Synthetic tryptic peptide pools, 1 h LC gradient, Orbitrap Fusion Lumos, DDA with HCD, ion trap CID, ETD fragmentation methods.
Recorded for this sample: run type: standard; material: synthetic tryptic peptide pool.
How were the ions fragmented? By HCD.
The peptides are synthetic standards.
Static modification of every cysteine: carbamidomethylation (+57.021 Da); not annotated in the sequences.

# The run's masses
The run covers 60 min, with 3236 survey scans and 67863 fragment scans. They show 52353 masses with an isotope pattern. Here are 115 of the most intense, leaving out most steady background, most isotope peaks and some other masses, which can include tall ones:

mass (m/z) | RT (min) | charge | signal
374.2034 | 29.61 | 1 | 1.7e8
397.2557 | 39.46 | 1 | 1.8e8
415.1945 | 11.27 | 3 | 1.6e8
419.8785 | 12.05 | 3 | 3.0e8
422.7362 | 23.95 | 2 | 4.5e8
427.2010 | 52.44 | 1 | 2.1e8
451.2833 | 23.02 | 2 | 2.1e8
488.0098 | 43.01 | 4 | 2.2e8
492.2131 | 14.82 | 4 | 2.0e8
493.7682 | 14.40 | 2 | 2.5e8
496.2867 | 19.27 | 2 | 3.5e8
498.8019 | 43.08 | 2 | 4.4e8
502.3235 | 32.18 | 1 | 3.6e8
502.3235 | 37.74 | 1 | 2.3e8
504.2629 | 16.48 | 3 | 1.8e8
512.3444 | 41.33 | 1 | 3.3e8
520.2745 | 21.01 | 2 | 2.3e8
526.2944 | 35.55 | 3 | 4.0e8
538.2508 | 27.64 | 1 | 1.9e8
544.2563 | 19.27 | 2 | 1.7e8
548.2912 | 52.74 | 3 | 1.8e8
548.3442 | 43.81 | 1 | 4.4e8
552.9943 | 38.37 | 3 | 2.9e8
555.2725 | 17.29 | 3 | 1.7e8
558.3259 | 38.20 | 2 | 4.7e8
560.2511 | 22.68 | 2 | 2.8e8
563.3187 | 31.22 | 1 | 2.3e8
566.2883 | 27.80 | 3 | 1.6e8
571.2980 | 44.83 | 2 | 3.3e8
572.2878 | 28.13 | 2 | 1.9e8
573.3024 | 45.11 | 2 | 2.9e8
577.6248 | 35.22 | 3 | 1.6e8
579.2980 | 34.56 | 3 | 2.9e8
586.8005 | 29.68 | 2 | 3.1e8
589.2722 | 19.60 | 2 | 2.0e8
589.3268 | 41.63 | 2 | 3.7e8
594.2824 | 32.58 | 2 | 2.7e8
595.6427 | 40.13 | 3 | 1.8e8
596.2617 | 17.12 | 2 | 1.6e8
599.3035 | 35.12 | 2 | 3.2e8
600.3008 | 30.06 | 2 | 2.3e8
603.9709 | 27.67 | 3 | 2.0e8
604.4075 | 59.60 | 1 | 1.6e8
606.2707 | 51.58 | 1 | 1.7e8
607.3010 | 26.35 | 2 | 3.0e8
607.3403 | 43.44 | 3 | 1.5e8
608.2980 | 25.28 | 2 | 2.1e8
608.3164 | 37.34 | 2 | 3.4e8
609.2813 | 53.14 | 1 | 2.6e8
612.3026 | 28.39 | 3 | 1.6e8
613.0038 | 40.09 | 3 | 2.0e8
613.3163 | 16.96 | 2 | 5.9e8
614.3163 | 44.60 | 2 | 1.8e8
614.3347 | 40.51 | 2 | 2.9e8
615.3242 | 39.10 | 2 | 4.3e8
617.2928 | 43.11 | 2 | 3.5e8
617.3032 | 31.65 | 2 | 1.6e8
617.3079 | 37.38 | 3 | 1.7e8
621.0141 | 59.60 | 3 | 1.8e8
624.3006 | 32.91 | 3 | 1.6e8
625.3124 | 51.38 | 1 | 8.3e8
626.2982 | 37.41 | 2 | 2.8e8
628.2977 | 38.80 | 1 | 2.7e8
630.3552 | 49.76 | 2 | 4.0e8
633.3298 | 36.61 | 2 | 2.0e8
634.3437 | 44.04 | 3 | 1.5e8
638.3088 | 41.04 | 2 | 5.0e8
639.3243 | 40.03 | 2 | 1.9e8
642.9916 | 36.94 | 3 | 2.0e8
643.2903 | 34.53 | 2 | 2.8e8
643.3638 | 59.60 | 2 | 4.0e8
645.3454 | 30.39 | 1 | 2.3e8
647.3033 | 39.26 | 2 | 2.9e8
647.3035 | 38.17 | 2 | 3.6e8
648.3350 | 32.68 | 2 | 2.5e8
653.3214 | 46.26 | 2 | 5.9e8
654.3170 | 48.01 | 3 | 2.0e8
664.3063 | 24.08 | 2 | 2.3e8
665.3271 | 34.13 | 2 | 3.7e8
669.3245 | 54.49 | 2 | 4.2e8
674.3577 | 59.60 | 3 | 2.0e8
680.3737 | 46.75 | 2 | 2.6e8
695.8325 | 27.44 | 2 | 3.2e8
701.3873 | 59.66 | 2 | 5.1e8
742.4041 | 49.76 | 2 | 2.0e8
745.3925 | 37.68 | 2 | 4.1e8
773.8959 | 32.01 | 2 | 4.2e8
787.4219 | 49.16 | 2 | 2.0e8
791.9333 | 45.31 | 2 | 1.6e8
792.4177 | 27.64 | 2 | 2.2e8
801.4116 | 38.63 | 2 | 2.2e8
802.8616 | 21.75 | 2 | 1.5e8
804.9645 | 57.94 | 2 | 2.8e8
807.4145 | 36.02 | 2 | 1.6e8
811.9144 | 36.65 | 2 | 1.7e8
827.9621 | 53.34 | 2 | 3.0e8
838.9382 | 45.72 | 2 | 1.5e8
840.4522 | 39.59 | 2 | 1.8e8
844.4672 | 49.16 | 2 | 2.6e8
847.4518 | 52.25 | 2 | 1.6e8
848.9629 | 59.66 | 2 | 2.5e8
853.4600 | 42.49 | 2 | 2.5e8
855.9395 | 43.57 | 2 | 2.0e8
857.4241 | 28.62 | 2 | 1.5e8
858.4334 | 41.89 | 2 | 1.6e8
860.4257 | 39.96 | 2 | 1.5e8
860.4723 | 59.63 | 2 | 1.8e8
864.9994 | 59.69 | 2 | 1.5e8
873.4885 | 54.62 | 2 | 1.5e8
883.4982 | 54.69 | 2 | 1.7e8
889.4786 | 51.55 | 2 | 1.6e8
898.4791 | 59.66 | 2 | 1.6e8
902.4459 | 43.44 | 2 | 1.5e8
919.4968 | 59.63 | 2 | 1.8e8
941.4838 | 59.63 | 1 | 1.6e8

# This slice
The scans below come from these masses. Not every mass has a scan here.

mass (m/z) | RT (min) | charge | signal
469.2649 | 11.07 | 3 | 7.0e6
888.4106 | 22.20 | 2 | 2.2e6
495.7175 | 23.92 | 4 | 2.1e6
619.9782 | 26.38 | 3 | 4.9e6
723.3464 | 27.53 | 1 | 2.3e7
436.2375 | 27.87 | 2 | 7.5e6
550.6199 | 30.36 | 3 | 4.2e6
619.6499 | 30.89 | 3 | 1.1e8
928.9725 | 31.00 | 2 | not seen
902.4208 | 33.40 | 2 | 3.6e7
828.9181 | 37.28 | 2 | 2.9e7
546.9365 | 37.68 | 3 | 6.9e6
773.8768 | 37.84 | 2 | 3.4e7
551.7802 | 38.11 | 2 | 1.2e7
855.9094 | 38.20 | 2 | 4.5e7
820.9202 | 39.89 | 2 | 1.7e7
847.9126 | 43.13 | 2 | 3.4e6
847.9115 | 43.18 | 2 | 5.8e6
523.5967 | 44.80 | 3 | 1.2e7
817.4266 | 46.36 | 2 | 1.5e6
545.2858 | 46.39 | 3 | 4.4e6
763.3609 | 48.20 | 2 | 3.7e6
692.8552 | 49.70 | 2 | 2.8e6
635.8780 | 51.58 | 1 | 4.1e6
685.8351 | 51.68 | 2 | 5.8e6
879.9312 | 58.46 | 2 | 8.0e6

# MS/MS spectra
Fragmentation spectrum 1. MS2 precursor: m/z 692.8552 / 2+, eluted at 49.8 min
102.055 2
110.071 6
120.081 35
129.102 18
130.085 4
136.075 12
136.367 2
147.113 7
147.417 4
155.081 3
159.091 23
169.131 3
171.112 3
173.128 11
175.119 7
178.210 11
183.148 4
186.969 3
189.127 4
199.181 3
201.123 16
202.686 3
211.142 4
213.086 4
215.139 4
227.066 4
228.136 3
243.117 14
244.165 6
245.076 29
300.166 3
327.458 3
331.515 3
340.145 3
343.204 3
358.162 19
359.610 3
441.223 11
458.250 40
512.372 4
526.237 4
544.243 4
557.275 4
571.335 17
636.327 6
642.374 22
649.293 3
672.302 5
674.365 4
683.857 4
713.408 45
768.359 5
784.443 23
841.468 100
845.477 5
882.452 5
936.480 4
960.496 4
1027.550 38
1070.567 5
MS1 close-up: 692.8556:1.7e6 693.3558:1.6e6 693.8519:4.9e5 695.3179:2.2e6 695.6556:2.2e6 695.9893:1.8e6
Fragment ions: 102.055 is a1, 159.091 is Imm-W, 175.119 is y1, 183.148 is internal-LP-CO, 211.142 is internal-LP, 227.066 is b2-H2O, 245.076 is b2, 300.166 is internal-LW, 340.145 is b3-H2O, 358.162 is b3, 441.223 is y3-NH3, 458.250 is y3, 526.237 is b4-H2O, 544.243 is b4, 571.335 is y4, 642.374 is y5, 672.302 is b6, 683.857 is prec-H2O 2+, 713.408 is y6, 784.443 is y7, 841.468 is y8, 1027.550 is y9
Possible sequences:
- EDLWGAAALPWR | 99%

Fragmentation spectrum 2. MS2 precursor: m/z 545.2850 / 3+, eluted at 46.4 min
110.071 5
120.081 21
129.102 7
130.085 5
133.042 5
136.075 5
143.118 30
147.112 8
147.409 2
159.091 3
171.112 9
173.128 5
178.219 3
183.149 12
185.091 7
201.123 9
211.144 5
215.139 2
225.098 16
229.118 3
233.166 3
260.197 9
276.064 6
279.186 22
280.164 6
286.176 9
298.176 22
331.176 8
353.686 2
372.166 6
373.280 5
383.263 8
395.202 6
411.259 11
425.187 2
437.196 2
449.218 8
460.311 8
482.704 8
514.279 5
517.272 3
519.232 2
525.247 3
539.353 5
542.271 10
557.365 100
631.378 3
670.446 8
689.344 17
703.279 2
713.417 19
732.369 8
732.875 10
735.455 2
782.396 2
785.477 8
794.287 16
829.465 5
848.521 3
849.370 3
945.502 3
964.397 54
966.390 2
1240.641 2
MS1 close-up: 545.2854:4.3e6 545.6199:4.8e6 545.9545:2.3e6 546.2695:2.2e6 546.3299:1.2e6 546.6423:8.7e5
Fragment ions: 110.071 is Imm-H, 120.081 is Imm-F, 129.102 is y1-H2O, 130.085 is y1-NH3, 133.042 is Imm-C(cam), 143.118 is a2, 147.112 is y1, 171.112 is b2, 173.128 is internal-SL-CO, 183.149 is internal-IP-CO, 185.091 is internal-PS, 201.123 is internal-SL, 211.144 is internal-IP, 225.098 is internal-SH, 229.118 is internal-DI, 260.197 is y2, 276.064 is internal-CD, 279.186 is y5 2+, 280.164 is internal-IPS-H2O, 298.176 is internal-IPS, 372.166 is internal-SHF, 373.280 is y3, 395.202 is b4, 411.259 is internal-IPSL, 425.187 is b7 2+, 460.311 is y4, 482.704 is b8 2+, 514.279 is a5, 519.232 is internal-SHFF, 539.353 is y5-H2O, 542.271 is b5, 557.365 is y5, 670.446 is y6, 689.344 is b6, 732.369 is y12 2+, 732.875 is y12 2+ iso1, 785.477 is y7, 849.370 is b7, 945.502 is y8, 964.397 is b8
Possible sequences:
- AVSHFFCDIPSLLK | 99%

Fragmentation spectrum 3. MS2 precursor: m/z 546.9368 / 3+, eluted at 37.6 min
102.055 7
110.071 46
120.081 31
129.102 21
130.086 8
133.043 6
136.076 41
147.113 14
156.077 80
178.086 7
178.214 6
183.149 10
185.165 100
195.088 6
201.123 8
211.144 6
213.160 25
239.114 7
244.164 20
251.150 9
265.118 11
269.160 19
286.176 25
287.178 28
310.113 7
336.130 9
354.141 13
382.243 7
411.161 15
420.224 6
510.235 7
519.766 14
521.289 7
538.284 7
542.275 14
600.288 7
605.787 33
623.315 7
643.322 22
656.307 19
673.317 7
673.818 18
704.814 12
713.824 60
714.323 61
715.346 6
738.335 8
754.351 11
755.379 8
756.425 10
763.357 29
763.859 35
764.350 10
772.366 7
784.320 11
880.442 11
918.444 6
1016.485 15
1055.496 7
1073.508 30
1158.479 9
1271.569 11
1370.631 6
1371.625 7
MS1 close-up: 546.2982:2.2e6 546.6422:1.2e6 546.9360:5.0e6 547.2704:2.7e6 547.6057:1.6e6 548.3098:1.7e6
Fragment ions: 102.055 is Imm-E, 110.071 is Imm-H, 120.081 is Imm-F, 133.043 is Imm-C(cam), 156.077 is y1, 185.165 is a2, 195.088 is internal-HG, 213.160 is b2, 239.114 is internal-TH, 251.150 is y2-H2O, 269.160 is y2, 336.130 is internal-DTH-H2O, 354.141 is internal-DTH, 382.243 is y3, 411.161 is internal-DTHG, 542.275 is y4, 605.787 is y10 2+, 623.315 is b6, 643.322 is y5, 656.307 is y11 2+, 704.814 is y12-H2O 2+, 713.824 is y12 2+, 714.323 is y12 2+ iso1, 754.351 is y6-H2O, 763.357 is y13 2+, 763.859 is y13 2+ iso1, 764.350 is y13 2+ iso2, 772.366 is y6, 1016.485 is y8, 1055.496 is y9-H2O, 1073.508 is y9, 1370.631 is b12, 1371.625 is b12 iso1
Possible sequences:
- LVDTHGPFETCLLH | 99%

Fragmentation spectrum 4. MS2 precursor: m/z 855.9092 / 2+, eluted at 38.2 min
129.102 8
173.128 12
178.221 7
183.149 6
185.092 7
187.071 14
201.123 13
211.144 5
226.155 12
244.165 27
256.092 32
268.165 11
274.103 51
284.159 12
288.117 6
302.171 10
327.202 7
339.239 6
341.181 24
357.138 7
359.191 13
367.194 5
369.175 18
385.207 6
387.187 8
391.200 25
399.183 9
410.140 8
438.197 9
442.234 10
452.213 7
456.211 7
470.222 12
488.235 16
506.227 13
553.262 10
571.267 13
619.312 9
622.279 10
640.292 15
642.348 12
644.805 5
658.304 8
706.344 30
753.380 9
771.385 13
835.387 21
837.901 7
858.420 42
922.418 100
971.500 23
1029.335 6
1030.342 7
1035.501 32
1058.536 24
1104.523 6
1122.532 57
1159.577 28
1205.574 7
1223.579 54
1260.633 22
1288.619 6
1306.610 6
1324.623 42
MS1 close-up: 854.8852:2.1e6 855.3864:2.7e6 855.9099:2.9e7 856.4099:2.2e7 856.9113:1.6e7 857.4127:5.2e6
Fragment ions: 129.102 is y1-H2O, 173.128 is internal-SL-CO, 187.071 is b2, 201.123 is internal-SL, 226.155 is y2-H2O, 244.165 is y2, 256.092 is b3-H2O, 274.103 is b3, 284.159 is internal-SLT-H2O, 302.171 is internal-SLT, 327.202 is y3-CH4SO, 359.191 is a4, 369.175 is b4-H2O, 387.187 is b4, 391.200 is y3, 442.234 is y4-CH4SO, 470.222 is b5-H2O, 488.235 is b5, 506.227 is y4, 553.262 is y10-NH3 2+, 571.267 is b6-H2O, 619.312 is y5, 642.348 is y6-CH4SO, 658.304 is b7-H2O, 706.344 is y6, 771.385 is b8-H2O, 835.387 is y7, 858.420 is b9-H2O, 922.418 is y8, 971.500 is y9-CH4SO, 1035.501 is y9, 1058.536 is y10-CH4SO, 1104.523 is y10-H2O, 1122.532 is y10, 1159.577 is y11-CH4SO, 1223.579 is y11, 1260.633 is y12-CH4SO, 1306.610 is y12-H2O, 1324.623 is y12
Possible sequences:
- ADSLTTSISESLDM(ox)PK | 99%

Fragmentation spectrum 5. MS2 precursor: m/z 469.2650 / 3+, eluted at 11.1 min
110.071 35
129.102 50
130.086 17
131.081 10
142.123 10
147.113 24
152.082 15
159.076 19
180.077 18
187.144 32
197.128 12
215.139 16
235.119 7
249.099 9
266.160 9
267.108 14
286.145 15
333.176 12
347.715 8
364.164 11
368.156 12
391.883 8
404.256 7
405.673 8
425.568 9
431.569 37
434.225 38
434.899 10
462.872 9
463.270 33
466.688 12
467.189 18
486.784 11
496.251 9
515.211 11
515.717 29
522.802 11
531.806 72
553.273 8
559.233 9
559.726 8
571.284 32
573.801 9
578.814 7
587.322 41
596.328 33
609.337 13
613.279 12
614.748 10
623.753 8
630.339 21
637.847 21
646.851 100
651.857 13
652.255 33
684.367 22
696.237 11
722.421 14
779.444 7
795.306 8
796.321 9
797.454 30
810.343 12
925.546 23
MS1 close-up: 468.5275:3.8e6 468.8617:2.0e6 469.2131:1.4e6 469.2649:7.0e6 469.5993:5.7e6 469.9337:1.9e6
Fragment ions: 110.071 is Imm-H, 129.102 is y1-H2O, 130.086 is y1-NH3, 131.081 is internal-TG-CO, 147.113 is y1, 159.076 is internal-TG, 187.144 is a2, 197.128 is b2-H2O, 215.139 is b2, 249.099 is internal-EH-H2O, 266.160 is internal-HK, 267.108 is internal-EH, 286.145 is y5 2+, 333.176 is y3, 368.156 is internal-TEH, 431.569 is y11 3+, 434.225 is y4, 486.784 is b8 2+, 496.251 is internal-TEHK, 522.802 is y9-H2O 2+, 531.806 is y9 2+, 553.273 is y5-H2O, 571.284 is y5, 587.322 is y10-H2O 2+, 596.328 is y10 2+, 609.337 is b5, 630.339 is b11 2+, 637.847 is y11-H2O 2+, 646.851 is y11 2+, 684.367 is y6, 722.421 is b6, 779.444 is y7-H2O, 797.454 is y7, 925.546 is y8
Possible sequences:
- LTEHKIIHTGEK | 95%
- LTEHKLIHTGEK | 5%

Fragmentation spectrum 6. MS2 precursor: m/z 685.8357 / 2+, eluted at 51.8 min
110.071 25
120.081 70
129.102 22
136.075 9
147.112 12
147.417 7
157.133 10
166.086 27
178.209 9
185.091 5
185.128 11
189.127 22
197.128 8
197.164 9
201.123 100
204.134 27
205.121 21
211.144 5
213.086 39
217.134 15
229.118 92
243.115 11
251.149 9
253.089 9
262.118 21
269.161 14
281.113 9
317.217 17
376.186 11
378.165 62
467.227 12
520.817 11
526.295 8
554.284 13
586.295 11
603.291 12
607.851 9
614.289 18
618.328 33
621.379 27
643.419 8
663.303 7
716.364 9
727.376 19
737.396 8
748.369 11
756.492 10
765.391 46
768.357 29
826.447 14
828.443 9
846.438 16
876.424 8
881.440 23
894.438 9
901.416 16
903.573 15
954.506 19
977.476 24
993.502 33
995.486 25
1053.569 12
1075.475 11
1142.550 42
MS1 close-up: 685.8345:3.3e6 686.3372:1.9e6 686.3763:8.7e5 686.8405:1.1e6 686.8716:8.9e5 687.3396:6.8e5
Fragment ions: 120.081 is Imm-F, 166.086 is y1, 185.091 is internal-PD-CO, 201.123 is a2, 213.086 is internal-PD, 229.118 is b2, 262.118 is internal-FN, 281.113 is y2, 376.186 is b3, 378.165 is y3, 768.357 is y6, 846.438 is b7, 881.440 is y7, 977.476 is y8-H2O, 993.502 is b8, 995.486 is y8, 1142.550 is y9
Possible sequences:
- VEFNLKDFPDF | 99%

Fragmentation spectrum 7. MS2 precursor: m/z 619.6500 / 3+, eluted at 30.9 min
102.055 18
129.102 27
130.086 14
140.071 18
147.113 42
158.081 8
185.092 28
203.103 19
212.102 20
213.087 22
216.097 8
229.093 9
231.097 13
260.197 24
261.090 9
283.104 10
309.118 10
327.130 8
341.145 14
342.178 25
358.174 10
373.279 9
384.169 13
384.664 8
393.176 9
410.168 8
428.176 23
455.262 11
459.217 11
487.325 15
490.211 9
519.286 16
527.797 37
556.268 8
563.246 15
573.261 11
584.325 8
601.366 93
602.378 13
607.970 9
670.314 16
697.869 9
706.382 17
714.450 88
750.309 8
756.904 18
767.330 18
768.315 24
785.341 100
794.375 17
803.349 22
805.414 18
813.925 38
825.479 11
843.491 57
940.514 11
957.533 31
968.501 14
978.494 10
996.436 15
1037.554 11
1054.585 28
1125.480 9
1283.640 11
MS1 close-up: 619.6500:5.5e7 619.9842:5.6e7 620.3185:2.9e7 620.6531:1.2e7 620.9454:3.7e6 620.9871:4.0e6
Fragment ions: 102.055 is a1, 129.102 is y1-H2O, 130.086 is y1-NH3, 147.113 is y1, 203.103 is a2, 212.102 is internal-PN, 213.087 is b2-H2O, 216.097 is internal-TN, 229.093 is internal-NN, 231.097 is b2, 260.197 is y2, 327.130 is b3-H2O, 341.145 is internal-PNE, 342.178 is internal-LNN, 358.174 is internal-KND, 373.279 is y3, 393.176 is b7-H2O 2+, 428.176 is b4-H2O, 455.262 is internal-LNNL, 459.217 is internal-TKND, 487.325 is y4, 519.286 is y9-NH3 2+, 527.797 is y9 2+, 556.268 is b5-H2O, 563.246 is b10-H2O 2+, 601.366 is y5, 602.378 is y5 iso1, 670.314 is b6-H2O, 697.869 is y12-NH3 2+, 706.382 is y12 2+, 714.450 is y6, 756.904 is y13 2+, 785.341 is b7-H2O, 803.349 is b7, 805.414 is y14-NH3 2+, 813.925 is y14 2+, 825.479 is y7-H2O, 843.491 is y7, 940.514 is y8-NH3, 957.533 is y8, 996.436 is b9-H2O, 1037.554 is y9-NH3, 1054.585 is y9, 1125.480 is b10-H2O
Possible sequences:
- ETNTKNDPNELNNLIK | 99%

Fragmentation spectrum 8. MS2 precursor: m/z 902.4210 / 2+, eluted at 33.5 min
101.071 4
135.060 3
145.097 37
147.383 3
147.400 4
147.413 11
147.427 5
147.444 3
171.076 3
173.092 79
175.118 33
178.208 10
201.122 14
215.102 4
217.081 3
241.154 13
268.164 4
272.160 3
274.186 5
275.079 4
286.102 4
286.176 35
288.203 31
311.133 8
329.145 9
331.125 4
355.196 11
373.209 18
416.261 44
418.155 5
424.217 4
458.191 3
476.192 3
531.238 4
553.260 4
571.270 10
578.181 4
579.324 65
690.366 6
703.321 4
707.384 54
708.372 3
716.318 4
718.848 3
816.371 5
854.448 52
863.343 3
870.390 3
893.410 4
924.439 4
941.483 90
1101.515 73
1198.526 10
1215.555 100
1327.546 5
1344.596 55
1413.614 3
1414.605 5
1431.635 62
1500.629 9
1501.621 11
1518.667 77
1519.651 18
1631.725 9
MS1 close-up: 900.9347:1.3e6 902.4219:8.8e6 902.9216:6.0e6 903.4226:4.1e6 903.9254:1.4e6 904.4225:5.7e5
Fragment ions: 101.071 is Imm-Q, 145.097 is a2, 173.092 is b2, 175.118 is y1, 201.122 is internal-LS, 217.081 is internal-SE, 268.164 is b3-H2O, 272.160 is internal-ALS, 275.079 is internal-NC, 286.176 is b3, 288.203 is y2, 331.125 is internal-SEN, 355.196 is b4-H2O, 373.209 is b4, 416.261 is y3, 418.155 is internal-SSEN, 571.270 is b6-H2O, 579.324 is y4, 690.366 is y5-NH3, 703.321 is b7, 707.384 is y5, 716.318 is y11 2+, 816.371 is y13 2+, 854.448 is y6, 863.343 is b8, 893.410 is prec-H2O 2+, 941.483 is y7, 1101.515 is y8, 1198.526 is y9-NH3, 1215.555 is y9, 1344.596 is y10, 1413.614 is y11-H2O, 1414.605 is y11-NH3, 1431.635 is y11, 1501.621 is y12-NH3, 1518.667 is y12, 1519.651 is y12 iso1, 1631.725 is y13
Possible sequences:
- TALSSENCSFQYQLR | 99%

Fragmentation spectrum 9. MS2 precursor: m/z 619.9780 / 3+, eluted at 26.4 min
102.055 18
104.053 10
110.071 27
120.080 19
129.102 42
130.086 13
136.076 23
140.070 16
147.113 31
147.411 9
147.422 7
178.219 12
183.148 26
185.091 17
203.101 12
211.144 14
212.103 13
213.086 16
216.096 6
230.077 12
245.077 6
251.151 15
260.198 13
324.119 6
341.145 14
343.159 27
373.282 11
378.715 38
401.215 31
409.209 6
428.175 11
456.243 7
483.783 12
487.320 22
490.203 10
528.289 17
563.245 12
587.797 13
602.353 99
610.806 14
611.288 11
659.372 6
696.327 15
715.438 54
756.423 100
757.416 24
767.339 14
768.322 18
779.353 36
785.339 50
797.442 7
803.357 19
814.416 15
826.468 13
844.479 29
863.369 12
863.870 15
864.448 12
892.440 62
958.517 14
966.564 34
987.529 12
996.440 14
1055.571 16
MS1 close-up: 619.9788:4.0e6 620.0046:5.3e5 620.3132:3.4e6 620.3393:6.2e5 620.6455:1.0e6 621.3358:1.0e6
Against scan 7, the neutral mass is about 0.98 Da heavier. Shared peaks include scan 7's b7, y1, y2, y3 and y4. Shifted by that mass: scan 7's y5 to 602.353, y6 to 715.438, y7 to 844.479, y8 to 958.517, y9 to 1055.571.
Fragment ions: 102.055 is a1, 129.102 is y1-H2O, 130.086 is y1-NH3, 147.113 is y1, 203.101 is a2, 213.086 is b2-H2O, 260.198 is y2, 341.145 is internal-PNE, 343.159 is internal-LN(deam)N, 373.282 is y3, 428.175 is b4-H2O, 456.243 is internal-LN(deam)NL, 487.320 is y4, 528.289 is y9 2+, 563.245 is b10-H2O 2+, 602.353 is y5, 715.438 is y6, 785.339 is b7-H2O, 803.357 is b7, 814.416 is y14 2+, 826.468 is y7-H2O, 844.479 is y7, 958.517 is y8, 996.440 is b9-H2O, 1055.571 is y9
Possible sequences:
- ETNTKNDPNELN(deam)NLIK | 90%
- ETNTKNDPNELNN(deam)LIK | 10%

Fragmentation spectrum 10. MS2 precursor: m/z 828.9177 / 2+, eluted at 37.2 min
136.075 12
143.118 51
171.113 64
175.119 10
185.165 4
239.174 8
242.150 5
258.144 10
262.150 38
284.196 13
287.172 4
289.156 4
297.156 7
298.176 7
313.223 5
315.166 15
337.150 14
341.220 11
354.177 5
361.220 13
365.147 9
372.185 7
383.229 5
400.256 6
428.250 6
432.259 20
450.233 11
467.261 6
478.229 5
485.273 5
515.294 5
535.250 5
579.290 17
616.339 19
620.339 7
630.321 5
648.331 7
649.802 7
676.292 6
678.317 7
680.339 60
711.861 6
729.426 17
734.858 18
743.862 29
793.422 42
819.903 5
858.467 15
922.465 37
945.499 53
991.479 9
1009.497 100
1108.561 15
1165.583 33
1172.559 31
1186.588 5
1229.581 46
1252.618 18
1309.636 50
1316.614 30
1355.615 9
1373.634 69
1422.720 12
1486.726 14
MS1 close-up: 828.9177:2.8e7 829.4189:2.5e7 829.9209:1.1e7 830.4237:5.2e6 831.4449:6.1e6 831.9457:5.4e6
Fragment ions: 136.075 is Imm-Y, 143.118 is a2, 171.113 is b2, 175.119 is y1, 258.144 is internal-IGS, 262.150 is y2, 284.196 is b3, 313.223 is a4, 315.166 is internal-IGSG, 341.220 is b4, 361.220 is y3, 365.147 is internal-GSGY, 400.256 is a5, 428.250 is b5, 432.259 is y4, 467.261 is b6-H2O, 485.273 is b6, 515.294 is y5-CH4SO, 579.290 is y5, 616.339 is y6-CH4SO, 620.339 is a7, 630.321 is b7-H2O, 648.331 is b7, 649.802 is y12-H2O 2+, 678.317 is y13-H2O 2+, 680.339 is y6, 711.861 is y14-CH4SO 2+, 729.426 is y7-CH4SO, 734.858 is y14-H2O 2+, 743.862 is y14 2+, 793.422 is y7, 819.903 is prec-H2O 2+, 858.467 is y8-CH4SO, 922.465 is y8, 945.499 is y9-CH4SO, 991.479 is y9-H2O, 1009.497 is y9, 1108.561 is y10-CH4SO, 1165.583 is y11-CH4SO, 1172.559 is y10, 1229.581 is y11, 1252.618 is y12-CH4SO, 1309.636 is y13-CH4SO, 1316.614 is y12, 1355.615 is y13-H2O, 1373.634 is y13, 1422.720 is y14-CH4SO, 1486.726 is y14
Possible sequences:
- AVIGSGYSEITM(ox)AVSR | 99%

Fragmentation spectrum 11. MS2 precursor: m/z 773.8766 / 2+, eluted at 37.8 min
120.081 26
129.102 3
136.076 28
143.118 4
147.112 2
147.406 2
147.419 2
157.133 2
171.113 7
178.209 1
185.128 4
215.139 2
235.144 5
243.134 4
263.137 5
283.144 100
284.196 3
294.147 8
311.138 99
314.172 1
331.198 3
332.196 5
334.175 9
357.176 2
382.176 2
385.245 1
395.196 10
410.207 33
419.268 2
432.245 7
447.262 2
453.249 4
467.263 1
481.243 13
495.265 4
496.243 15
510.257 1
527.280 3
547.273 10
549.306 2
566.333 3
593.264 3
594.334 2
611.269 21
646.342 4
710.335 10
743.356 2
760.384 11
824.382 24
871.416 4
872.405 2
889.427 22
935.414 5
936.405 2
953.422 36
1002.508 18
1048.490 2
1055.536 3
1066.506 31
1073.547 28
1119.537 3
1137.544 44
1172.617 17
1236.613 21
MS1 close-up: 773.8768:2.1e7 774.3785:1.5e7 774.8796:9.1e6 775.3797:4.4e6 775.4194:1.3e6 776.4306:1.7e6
Fragment ions: 120.081 is Imm-F, 129.102 is y1-H2O, 136.076 is Imm-Y, 143.118 is internal-VA-CO, 147.112 is y1, 157.133 is internal-AL-CO, 171.113 is internal-VA, 185.128 is internal-AL, 215.139 is internal-LE-CO, 235.144 is internal-YV-CO, 243.134 is internal-LE, 263.137 is internal-YV, 283.144 is a2, 284.196 is internal-VAL, 294.147 is y2, 311.138 is b2, 314.172 is internal-ALE, 331.198 is y3-CH4SO, 334.175 is internal-YVA, 357.176 is internal-LEN, 395.196 is y3, 410.207 is b3, 432.245 is y4-CH4SO, 447.262 is internal-YVAL, 453.249 is a4, 481.243 is b4, 496.243 is y4, 547.273 is y5-CH4SO, 593.264 is y5-H2O, 611.269 is y5, 646.342 is y6-CH4SO, 710.335 is y6, 760.384 is y7-CH4SO, 824.382 is y7, 889.427 is y8-CH4SO, 935.414 is y8-H2O, 936.405 is y8-NH3, 953.422 is y8, 1002.508 is y9-CH4SO, 1048.490 is y9-H2O, 1066.506 is y9, 1073.547 is y10-CH4SO, 1119.537 is y10-H2O, 1137.544 is y10, 1172.617 is y11-CH4SO, 1236.613 is y11
Possible sequences:
- FYVALENVDTTM(ox)K | 99%

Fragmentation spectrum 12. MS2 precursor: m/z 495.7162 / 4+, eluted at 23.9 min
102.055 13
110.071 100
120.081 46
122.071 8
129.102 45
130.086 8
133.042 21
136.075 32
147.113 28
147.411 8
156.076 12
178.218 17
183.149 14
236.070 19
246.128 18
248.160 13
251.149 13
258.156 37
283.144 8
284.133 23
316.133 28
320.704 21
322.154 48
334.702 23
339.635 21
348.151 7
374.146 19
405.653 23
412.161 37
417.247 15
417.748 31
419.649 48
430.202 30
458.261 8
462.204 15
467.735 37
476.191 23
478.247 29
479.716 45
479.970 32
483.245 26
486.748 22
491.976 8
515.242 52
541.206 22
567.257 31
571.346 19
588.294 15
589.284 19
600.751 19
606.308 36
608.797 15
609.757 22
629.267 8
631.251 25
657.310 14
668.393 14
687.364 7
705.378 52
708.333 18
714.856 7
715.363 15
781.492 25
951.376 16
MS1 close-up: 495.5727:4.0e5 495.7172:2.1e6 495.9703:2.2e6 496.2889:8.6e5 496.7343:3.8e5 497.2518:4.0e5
Fragment ions: no assignments
Possible sequences: no reliable match

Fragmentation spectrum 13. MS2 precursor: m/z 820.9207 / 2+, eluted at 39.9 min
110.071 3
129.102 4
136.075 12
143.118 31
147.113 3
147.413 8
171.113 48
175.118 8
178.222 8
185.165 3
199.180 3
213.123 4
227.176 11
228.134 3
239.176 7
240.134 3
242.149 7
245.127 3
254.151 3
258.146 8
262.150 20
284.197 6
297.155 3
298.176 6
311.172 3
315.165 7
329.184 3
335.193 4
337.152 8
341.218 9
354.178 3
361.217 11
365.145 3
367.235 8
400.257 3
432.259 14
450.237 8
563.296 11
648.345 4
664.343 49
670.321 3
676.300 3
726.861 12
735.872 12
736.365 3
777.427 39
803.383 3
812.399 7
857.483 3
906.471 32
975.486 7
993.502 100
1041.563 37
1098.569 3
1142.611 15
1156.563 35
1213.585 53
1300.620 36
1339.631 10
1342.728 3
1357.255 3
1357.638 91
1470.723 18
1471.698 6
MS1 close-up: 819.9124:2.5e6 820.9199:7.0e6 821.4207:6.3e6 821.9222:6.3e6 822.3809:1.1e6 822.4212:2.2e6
Relative to scan 10, the neutral mass is about 15.99 Da lighter. Recurring here: that scan's b2, b3, b4, y1, y2, y3 and y4. Shifted by that mass: scan 10's y5 to 563.296, y6 to 664.343, y7 to 777.427, y8 to 906.471, y9 to 993.502.
Fragment ions: 136.075 is Imm-Y, 143.118 is a2, 171.113 is b2, 175.118 is y1, 240.134 is internal-IGS-H2O, 245.127 is y2-NH3, 258.146 is internal-IGS, 262.150 is y2, 284.197 is b3, 315.165 is internal-IGSG, 341.218 is b4, 361.217 is y3, 365.145 is internal-GSGY, 432.259 is y4, 563.296 is y5, 664.343 is y6, 670.321 is y13-H2O 2+, 726.861 is y14-H2O 2+, 777.427 is y7, 812.399 is prec-NH3 2+, 906.471 is y8, 975.486 is y9-H2O, 993.502 is y9, 1156.563 is y10, 1213.585 is y11, 1300.620 is y12, 1339.631 is y13-H2O, 1357.638 is y13, 1470.723 is y14
Possible sequences:
- AVIGSGYSEITMAVSR | 99%
Probably mixed in: LLASITPSPSGQSIIR (2+), giving 227.176 is b2, 857.483 is y8, 1041.563 is y10, 1142.611 is y11, 1342.728 is y13

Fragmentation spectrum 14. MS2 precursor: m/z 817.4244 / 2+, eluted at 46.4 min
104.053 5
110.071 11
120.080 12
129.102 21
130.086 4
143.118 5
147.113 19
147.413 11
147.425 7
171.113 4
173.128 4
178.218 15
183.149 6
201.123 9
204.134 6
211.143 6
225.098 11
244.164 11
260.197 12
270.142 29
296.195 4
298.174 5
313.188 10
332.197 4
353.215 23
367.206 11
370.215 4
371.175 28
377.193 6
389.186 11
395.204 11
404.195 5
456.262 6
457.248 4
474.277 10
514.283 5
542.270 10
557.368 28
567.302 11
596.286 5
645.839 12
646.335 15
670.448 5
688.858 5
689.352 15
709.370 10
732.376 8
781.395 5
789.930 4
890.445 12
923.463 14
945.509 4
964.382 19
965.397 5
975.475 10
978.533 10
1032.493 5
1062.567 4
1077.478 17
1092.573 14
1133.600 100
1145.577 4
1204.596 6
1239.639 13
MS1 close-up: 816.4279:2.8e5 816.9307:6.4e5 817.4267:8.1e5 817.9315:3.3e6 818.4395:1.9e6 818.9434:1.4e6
The same neutral mass as scan 2, at another charge and at about the same time. Shared peaks include that scan's b6, b8, y1, y2, y5, y6, y8 and y12 2+.
Fragment ions: 110.071 is Imm-H, 120.080 is Imm-F, 129.102 is y1-H2O, 130.086 is y1-NH3, 143.118 is a2, 147.113 is y1, 171.113 is b2, 260.197 is y2, 298.174 is internal-IPS, 367.206 is a4, 377.193 is b4-H2O, 395.204 is b4, 514.283 is a5, 542.270 is b5, 557.368 is y5, 670.448 is y6, 688.858 is y11 2+, 689.352 is b6, 732.376 is y12 2+, 945.509 is y8, 964.382 is b8, 965.397 is b8 iso1, 1077.478 is b9, 1092.573 is y9, 1239.639 is y10
Possible sequences:
- AVSHFFCDIPSLLK | 99%

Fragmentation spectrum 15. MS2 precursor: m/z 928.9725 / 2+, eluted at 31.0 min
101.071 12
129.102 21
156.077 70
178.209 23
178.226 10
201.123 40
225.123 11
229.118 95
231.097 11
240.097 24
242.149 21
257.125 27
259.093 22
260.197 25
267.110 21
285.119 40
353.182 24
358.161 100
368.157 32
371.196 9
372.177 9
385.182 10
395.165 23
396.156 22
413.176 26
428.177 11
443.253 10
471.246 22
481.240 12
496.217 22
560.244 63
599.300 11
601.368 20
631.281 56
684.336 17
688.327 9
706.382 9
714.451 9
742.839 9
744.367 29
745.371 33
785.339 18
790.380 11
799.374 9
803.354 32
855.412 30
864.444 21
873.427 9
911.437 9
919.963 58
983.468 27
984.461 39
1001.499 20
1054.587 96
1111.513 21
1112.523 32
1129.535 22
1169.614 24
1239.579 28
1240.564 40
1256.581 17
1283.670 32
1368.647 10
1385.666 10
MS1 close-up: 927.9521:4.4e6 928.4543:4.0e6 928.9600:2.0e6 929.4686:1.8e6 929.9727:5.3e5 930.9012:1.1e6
The same neutral mass as scan 7, at another charge and at about the same time. Recurring here: that scan's b2, b7, y2, y5, y6, y9 and y12 2+.
Fragment ions: 129.102 is y1-H2O, 231.097 is b2, 260.197 is y2, 428.177 is b4-H2O, 601.368 is y5, 688.327 is b6, 706.382 is y12 2+, 714.451 is y6, 742.839 is b13 2+, 785.339 is b7-H2O, 790.380 is b14-H2O 2+, 799.374 is b14 2+, 803.354 is b7, 864.444 is y15 2+, 919.963 is prec-H2O 2+, 1054.587 is y9, 1169.614 is y10, 1256.581 is b11, 1283.670 is y11
Possible sequences:
- ETNTKNDPNELNNLIK | 99%

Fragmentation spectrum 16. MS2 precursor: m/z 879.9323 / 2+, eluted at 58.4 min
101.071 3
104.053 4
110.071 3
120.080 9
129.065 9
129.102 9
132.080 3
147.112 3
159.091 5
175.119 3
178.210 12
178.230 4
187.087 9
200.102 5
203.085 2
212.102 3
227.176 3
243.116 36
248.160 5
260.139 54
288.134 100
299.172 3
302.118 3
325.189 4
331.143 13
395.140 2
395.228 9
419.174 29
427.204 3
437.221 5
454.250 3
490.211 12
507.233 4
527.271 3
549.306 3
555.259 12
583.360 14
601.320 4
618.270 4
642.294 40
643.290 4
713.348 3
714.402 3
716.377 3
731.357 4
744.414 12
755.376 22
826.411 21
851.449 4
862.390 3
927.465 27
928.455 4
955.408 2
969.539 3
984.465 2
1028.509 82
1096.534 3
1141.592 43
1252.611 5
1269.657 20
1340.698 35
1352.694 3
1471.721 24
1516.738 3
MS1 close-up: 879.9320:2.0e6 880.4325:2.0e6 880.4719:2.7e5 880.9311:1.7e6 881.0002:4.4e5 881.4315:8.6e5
Fragment ions: 101.071 is Imm-Q, 104.053 is Imm-M, 120.080 is Imm-F, 129.102 is y1-H2O, 147.112 is y1, 159.091 is Imm-W, 200.102 is internal-AQ, 203.085 is internal-MA, 248.160 is y2, 260.139 is a2, 288.134 is b2, 331.143 is internal-MAQ, 395.140 is internal-SCF, 395.228 is y3, 419.174 is b3, 490.211 is b4, 555.259 is y4, 618.270 is b5, 642.294 is y5, 643.290 is y5 iso1, 713.348 is b6-H2O, 731.357 is b6, 755.376 is y6, 826.411 is y7, 927.465 is y8, 928.455 is y8 iso1, 1028.509 is y9, 1141.592 is y10, 1252.611 is y11-NH3, 1269.657 is y11, 1340.698 is y12, 1471.721 is y13
Possible sequences:
- TWMAQITTAISCFTK | 99%

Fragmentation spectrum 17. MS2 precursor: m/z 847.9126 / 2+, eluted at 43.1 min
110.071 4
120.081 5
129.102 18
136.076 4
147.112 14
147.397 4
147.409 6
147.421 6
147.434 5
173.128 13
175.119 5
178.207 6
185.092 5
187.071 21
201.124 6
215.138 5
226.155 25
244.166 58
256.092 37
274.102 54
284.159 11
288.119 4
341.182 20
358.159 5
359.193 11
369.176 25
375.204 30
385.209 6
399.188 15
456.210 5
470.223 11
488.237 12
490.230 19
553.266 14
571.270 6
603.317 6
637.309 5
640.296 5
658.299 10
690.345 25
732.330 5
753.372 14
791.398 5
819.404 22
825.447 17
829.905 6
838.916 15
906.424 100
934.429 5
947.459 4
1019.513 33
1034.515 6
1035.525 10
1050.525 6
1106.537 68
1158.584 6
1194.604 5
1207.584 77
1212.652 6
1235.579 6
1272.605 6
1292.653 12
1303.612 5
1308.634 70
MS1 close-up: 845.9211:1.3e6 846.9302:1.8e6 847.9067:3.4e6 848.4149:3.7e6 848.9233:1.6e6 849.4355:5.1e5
Against scan 4, this peptide measures about 15.99 Da lighter. Shared peaks include that scan's b2, b3, b5 and y2. Shifted by that mass: that scan's y3 to 375.204, y4 to 490.230, y5 to 603.317, y6 to 690.345, y8 to 906.424.
Fragment ions: 129.102 is y1-H2O, 147.112 is y1, 173.128 is internal-SL-CO, 187.071 is b2, 201.124 is internal-SL, 215.138 is internal-LT, 226.155 is y2-H2O, 244.166 is y2, 256.092 is b3-H2O, 274.102 is b3, 369.176 is b4-H2O, 375.204 is y3, 470.223 is b5-H2O, 488.237 is b5, 490.230 is y4, 571.270 is b6-H2O, 603.317 is y5, 658.299 is b7-H2O, 690.345 is y6, 838.916 is prec-H2O 2+, 906.424 is y8, 1019.513 is y9, 1106.537 is y10, 1207.584 is y11, 1308.634 is y12
Possible sequences:
- ADSLTTSISESLDMPK | 99%

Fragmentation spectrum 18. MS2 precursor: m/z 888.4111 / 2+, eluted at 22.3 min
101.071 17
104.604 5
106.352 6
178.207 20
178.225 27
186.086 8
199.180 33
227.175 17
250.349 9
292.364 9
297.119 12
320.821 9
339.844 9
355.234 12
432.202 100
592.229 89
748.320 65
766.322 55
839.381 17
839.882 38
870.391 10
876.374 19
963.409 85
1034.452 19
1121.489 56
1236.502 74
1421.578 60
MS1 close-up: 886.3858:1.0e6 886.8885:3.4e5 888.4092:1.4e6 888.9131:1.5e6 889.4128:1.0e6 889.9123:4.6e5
Fragment ions: 101.071 is Imm-Q, 186.086 is internal-QG, 199.180 is a2, 227.175 is b2, 355.234 is b3, 432.202 is y3, 592.229 is y4, 748.320 is y6, 766.322 is y14-H2O 2+, 876.374 is y7, 963.409 is y8, 1034.452 is y9, 1121.489 is y10, 1236.502 is y11, 1421.578 is y13
Possible sequences:
- LLQGQDSASQGVCPCR | 99%

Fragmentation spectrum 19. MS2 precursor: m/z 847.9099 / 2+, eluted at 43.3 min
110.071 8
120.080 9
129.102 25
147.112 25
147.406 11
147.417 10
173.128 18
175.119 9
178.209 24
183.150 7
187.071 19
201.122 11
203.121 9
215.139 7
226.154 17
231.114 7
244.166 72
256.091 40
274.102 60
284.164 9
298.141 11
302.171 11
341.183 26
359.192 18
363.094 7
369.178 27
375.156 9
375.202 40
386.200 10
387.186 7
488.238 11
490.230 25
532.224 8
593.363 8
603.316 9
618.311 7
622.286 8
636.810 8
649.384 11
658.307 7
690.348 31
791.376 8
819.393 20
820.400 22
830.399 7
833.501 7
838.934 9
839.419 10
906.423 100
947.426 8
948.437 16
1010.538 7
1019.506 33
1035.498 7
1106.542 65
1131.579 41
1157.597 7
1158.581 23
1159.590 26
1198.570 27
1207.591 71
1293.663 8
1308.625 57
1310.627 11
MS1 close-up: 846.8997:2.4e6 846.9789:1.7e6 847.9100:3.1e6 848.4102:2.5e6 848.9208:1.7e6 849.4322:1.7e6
The same precursor as scan 17 and at about the same time. The peaks in common include that scan's y4, y5, y6, y8, y9, y10, y11 and y12.
Fragment ions: 129.102 is y1-H2O, 147.112 is y1, 173.128 is internal-SL-CO, 187.071 is b2, 201.122 is internal-SL, 215.139 is internal-LT, 226.154 is y2-H2O, 244.166 is y2, 256.091 is b3-H2O, 274.102 is b3, 284.164 is internal-SLT-H2O, 302.171 is internal-SLT, 359.192 is a4, 369.178 is b4-H2O, 375.202 is y3, 387.186 is b4, 488.238 is b5, 490.230 is y4, 603.316 is y5, 658.307 is b7-H2O, 690.348 is y6, 819.393 is y7, 906.423 is y8, 1019.506 is y9, 1106.542 is y10, 1207.591 is y11, 1308.625 is y12
Possible sequences:
- ADSLTTSISESLDMPK | 99%

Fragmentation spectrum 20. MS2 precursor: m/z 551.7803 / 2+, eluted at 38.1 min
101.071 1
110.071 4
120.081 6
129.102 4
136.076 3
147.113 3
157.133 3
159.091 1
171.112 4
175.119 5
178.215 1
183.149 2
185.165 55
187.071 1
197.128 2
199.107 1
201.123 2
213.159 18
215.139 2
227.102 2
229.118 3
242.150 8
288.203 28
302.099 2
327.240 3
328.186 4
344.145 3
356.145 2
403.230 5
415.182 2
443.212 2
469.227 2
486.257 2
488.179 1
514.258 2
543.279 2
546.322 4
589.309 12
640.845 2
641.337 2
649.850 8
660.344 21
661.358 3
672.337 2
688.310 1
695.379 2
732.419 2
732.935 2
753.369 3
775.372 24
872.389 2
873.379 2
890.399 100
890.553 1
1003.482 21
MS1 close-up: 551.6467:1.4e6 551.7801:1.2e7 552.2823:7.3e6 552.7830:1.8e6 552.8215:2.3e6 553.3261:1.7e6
Fragment ions: 159.091 is Imm-W, 175.119 is y1, 185.165 is a2, 187.071 is internal-DA, 201.123 is internal-LD-CO, 213.159 is b2, 229.118 is internal-LD, 288.203 is y2, 302.099 is internal-DDA, 328.186 is b3, 344.145 is internal-LDD, 403.230 is y3, 415.182 is internal-LDDA, 443.212 is b4, 488.179 is internal-DDAW, 589.309 is y4, 660.344 is y5, 661.358 is y5 iso1, 775.372 is y6, 872.389 is y7-H2O, 873.379 is y7-NH3, 890.399 is y7, 1003.482 is y8
Possible sequences:
- VLDDAWDLR | 99%

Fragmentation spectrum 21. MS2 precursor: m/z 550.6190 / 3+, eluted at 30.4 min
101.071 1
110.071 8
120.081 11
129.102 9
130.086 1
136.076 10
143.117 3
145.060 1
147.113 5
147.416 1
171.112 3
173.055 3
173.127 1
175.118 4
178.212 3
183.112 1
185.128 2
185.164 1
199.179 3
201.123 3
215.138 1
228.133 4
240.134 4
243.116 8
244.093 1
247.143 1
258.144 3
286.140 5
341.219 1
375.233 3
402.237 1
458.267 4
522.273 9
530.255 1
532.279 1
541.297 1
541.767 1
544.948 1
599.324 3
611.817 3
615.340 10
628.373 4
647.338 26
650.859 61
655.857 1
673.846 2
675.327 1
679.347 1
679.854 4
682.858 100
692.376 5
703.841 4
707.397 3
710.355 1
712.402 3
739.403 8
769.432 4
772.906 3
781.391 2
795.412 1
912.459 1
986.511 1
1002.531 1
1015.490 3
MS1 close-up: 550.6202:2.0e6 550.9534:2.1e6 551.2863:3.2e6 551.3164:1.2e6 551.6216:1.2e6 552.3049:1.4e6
Fragment ions: 136.076 is Imm-Y, 143.117 is internal-GI-CO, 145.060 is a2, 171.112 is internal-GI, 173.055 is b2, 173.127 is internal-SI-CO, 175.118 is y1, 183.112 is internal-SI-H2O, 185.128 is internal-IA, 201.123 is internal-SI, 258.144 is a3, 286.140 is b3, 375.233 is y3, 458.267 is y4-CH4SO, 522.273 is y4, 544.948 is prec-NH3 3+, 611.817 is y11 2+, 615.340 is y12-CH4SO 2+, 628.373 is y6-CH4SO, 647.338 is y12 2+, 650.859 is y13-CH4SO 2+, 673.846 is y13-H2O 2+, 682.858 is y13 2+, 692.376 is y6, 707.397 is y14-CH4SO 2+, 739.403 is y14 2+, 795.412 is b9, 912.459 is y8, 1002.531 is y10-CH4SO, 1015.490 is b11
Possible sequences:
- DGIAARGPGYGIM(ox)SIR | 99%

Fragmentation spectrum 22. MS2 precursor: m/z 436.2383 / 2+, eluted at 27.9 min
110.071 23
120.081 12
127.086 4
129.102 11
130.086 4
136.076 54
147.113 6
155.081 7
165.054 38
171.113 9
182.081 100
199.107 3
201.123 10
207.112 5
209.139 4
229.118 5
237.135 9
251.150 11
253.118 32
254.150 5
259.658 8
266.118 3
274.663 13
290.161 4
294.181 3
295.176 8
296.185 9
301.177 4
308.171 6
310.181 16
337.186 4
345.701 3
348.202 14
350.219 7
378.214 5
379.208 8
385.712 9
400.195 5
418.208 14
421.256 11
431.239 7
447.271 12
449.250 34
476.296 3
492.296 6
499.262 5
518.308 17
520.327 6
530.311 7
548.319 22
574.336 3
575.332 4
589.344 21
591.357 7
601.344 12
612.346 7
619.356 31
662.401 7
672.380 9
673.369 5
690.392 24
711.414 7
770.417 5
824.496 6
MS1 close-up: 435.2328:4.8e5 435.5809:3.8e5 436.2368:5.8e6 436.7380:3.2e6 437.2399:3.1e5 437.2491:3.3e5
Fragment ions: 110.071 is Imm-H, 136.076 is Imm-Y, 171.113 is a2, 182.081 is y1, 199.107 is b2, 209.139 is internal-HV-CO, 237.135 is internal-HV, 251.150 is internal-LH, 253.118 is y2, 274.663 is b5 2+, 294.181 is b3-H2O, 301.177 is b6-H2O 2+, 308.171 is internal-HVA, 310.181 is b6 2+, 337.186 is y6 2+, 345.701 is b7 2+, 348.202 is internal-PLH, 350.219 is internal-LHV, 379.208 is internal-HVAA, 385.712 is y7 2+, 421.256 is a4, 431.239 is b4-H2O, 447.271 is internal-PLHV, 449.250 is b4, 518.308 is internal-PLHVA, 520.327 is a5, 530.311 is b5-H2O, 548.319 is b5, 589.344 is internal-PLHVAA, 591.357 is a6, 601.344 is b6-H2O, 619.356 is b6, 662.401 is a7, 672.380 is b7-H2O, 673.369 is y6, 690.392 is b7, 770.417 is y7
Possible sequences:
- TPLHVAAY | 99%

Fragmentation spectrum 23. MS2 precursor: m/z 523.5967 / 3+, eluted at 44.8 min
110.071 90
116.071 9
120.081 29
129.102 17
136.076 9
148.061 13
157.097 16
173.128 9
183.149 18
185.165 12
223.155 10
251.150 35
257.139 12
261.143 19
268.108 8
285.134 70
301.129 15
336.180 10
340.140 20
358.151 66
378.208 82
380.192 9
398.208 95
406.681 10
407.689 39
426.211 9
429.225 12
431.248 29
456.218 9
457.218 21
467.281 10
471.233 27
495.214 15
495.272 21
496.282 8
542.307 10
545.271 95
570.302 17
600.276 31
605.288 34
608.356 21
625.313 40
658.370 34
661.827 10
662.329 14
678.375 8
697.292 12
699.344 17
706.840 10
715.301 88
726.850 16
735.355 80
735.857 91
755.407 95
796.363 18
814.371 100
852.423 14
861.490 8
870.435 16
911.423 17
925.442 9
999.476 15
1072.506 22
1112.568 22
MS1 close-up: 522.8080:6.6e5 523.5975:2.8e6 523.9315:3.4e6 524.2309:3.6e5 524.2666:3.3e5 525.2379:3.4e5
Fragment ions: 110.071 is Imm-H, 120.081 is Imm-F, 129.102 is a2, 136.076 is Imm-Y, 148.061 is y1, 157.097 is b2, 223.155 is internal-HL-CO, 251.150 is internal-HL, 257.139 is internal-FH-CO, 261.143 is y2, 285.134 is internal-FH, 301.129 is internal-YH, 358.151 is internal-GYH, 378.208 is y6 2+, 380.192 is y3-H2O, 407.689 is b7 2+, 429.225 is a4, 456.218 is b8 2+, 457.218 is b4, 471.233 is internal-GYHL, 495.214 is internal-HLED, 495.272 is internal-PLFH, 496.282 is internal-PLFH iso1, 542.307 is a5, 545.271 is y4, 570.302 is b5, 608.356 is internal-PLFHL, 625.313 is y10 2+, 699.344 is b6, 706.840 is y11 2+, 735.355 is y12 2+, 735.857 is y12 2+ iso1, 755.407 is y6, 796.363 is b7-H2O, 814.371 is b7, 852.423 is y7-H2O, 870.435 is y7, 911.423 is b8, 999.476 is y8, 1112.568 is y9
Possible sequences:
- VGYHLEDPLFHLE | 99%

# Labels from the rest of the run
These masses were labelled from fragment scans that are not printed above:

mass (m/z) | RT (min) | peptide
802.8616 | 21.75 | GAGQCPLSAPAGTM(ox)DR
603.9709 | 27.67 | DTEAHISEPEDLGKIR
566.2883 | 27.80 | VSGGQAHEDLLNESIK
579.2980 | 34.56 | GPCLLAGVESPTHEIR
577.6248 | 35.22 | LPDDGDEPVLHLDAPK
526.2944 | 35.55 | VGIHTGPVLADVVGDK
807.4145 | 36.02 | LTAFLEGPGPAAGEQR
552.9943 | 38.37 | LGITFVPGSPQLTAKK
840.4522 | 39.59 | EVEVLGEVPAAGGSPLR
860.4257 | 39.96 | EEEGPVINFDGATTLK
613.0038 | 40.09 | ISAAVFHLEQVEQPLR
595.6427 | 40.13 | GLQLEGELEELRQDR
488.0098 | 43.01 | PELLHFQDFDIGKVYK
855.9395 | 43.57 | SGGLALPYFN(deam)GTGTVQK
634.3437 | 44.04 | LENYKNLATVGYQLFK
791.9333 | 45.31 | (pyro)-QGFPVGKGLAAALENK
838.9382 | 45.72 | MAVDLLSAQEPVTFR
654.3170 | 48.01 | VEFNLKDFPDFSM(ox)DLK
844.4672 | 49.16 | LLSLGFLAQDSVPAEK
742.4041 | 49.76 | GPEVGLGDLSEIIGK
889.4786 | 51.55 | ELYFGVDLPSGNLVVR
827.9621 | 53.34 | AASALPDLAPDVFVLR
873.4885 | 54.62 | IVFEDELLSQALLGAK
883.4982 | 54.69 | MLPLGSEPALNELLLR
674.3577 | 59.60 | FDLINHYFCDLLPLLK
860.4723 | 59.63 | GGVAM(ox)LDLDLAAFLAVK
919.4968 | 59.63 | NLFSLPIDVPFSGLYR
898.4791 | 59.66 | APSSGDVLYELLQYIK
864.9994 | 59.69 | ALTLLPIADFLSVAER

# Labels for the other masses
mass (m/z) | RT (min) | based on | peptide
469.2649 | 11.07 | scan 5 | LTEHKIIHTGEK
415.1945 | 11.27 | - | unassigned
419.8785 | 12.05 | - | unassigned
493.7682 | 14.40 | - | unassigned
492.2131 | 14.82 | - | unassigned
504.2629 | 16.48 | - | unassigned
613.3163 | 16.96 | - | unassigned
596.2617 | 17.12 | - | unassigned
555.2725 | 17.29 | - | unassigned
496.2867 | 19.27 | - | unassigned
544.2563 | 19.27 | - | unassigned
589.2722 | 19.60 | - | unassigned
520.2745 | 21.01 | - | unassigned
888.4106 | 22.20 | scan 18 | LLQGQDSASQGVCPCR
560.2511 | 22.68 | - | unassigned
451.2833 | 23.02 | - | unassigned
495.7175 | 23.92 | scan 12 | unassigned
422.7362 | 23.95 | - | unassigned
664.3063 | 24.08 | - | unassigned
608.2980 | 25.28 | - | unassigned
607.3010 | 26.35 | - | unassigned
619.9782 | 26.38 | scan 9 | ETNTKNDPNELN(deam)NLIK (site uncertain)
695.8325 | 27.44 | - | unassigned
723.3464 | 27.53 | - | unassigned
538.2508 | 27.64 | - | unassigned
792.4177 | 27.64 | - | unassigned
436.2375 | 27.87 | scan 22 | TPLHVAAY
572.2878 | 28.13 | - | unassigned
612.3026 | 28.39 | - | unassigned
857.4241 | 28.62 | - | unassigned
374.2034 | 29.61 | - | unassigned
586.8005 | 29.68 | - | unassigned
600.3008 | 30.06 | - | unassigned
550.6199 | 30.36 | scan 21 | DGIAARGPGYGIM(ox)SIR
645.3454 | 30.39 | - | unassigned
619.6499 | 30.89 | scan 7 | ETNTKNDPNELNNLIK
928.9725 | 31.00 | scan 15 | ETNTKNDPNELNNLIK
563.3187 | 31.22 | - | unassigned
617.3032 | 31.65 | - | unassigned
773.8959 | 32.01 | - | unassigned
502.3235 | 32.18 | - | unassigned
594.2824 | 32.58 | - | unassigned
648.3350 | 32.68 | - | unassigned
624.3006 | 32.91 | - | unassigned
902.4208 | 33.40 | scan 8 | TALSSENCSFQYQLR
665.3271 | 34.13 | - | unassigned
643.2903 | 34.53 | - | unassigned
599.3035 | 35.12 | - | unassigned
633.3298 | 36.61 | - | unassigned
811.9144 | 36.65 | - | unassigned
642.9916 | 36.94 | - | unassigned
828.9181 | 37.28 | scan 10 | AVIGSGYSEITM(ox)AVSR
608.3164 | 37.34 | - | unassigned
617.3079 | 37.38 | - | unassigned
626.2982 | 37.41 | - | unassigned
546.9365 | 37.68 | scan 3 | LVDTHGPFETCLLH
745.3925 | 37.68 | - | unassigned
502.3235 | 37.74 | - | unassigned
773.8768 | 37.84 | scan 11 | FYVALENVDTTM(ox)K
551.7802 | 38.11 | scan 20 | VLDDAWDLR
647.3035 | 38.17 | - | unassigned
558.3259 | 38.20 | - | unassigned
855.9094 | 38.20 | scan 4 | ADSLTTSISESLDM(ox)PK
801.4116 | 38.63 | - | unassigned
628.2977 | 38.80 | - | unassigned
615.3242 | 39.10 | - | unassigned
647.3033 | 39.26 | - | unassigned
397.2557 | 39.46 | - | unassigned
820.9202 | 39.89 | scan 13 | AVIGSGYSEITMAVSR
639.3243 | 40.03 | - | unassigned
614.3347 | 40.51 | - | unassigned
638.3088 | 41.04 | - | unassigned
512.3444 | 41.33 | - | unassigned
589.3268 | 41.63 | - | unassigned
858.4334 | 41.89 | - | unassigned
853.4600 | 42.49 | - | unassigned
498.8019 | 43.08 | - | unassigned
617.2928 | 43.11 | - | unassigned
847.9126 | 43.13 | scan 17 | ADSLTTSISESLDMPK
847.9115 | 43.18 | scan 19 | ADSLTTSISESLDMPK
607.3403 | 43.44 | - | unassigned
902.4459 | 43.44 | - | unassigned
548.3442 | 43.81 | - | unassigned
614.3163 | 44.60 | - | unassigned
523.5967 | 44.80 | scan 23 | VGYHLEDPLFHLE
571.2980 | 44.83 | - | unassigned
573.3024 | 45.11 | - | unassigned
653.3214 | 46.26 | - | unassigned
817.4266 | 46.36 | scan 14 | AVSHFFCDIPSLLK
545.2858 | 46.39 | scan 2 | AVSHFFCDIPSLLK
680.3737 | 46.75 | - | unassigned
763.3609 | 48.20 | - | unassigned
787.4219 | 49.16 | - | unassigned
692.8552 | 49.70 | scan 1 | EDLWGAAALPWR
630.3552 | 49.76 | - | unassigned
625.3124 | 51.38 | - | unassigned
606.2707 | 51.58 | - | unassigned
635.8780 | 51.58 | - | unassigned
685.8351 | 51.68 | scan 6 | VEFNLKDFPDF
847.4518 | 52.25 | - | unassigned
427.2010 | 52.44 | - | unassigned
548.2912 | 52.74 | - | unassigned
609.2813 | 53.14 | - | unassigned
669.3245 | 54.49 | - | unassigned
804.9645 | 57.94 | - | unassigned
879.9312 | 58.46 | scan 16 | TWMAQITTAISCFTK
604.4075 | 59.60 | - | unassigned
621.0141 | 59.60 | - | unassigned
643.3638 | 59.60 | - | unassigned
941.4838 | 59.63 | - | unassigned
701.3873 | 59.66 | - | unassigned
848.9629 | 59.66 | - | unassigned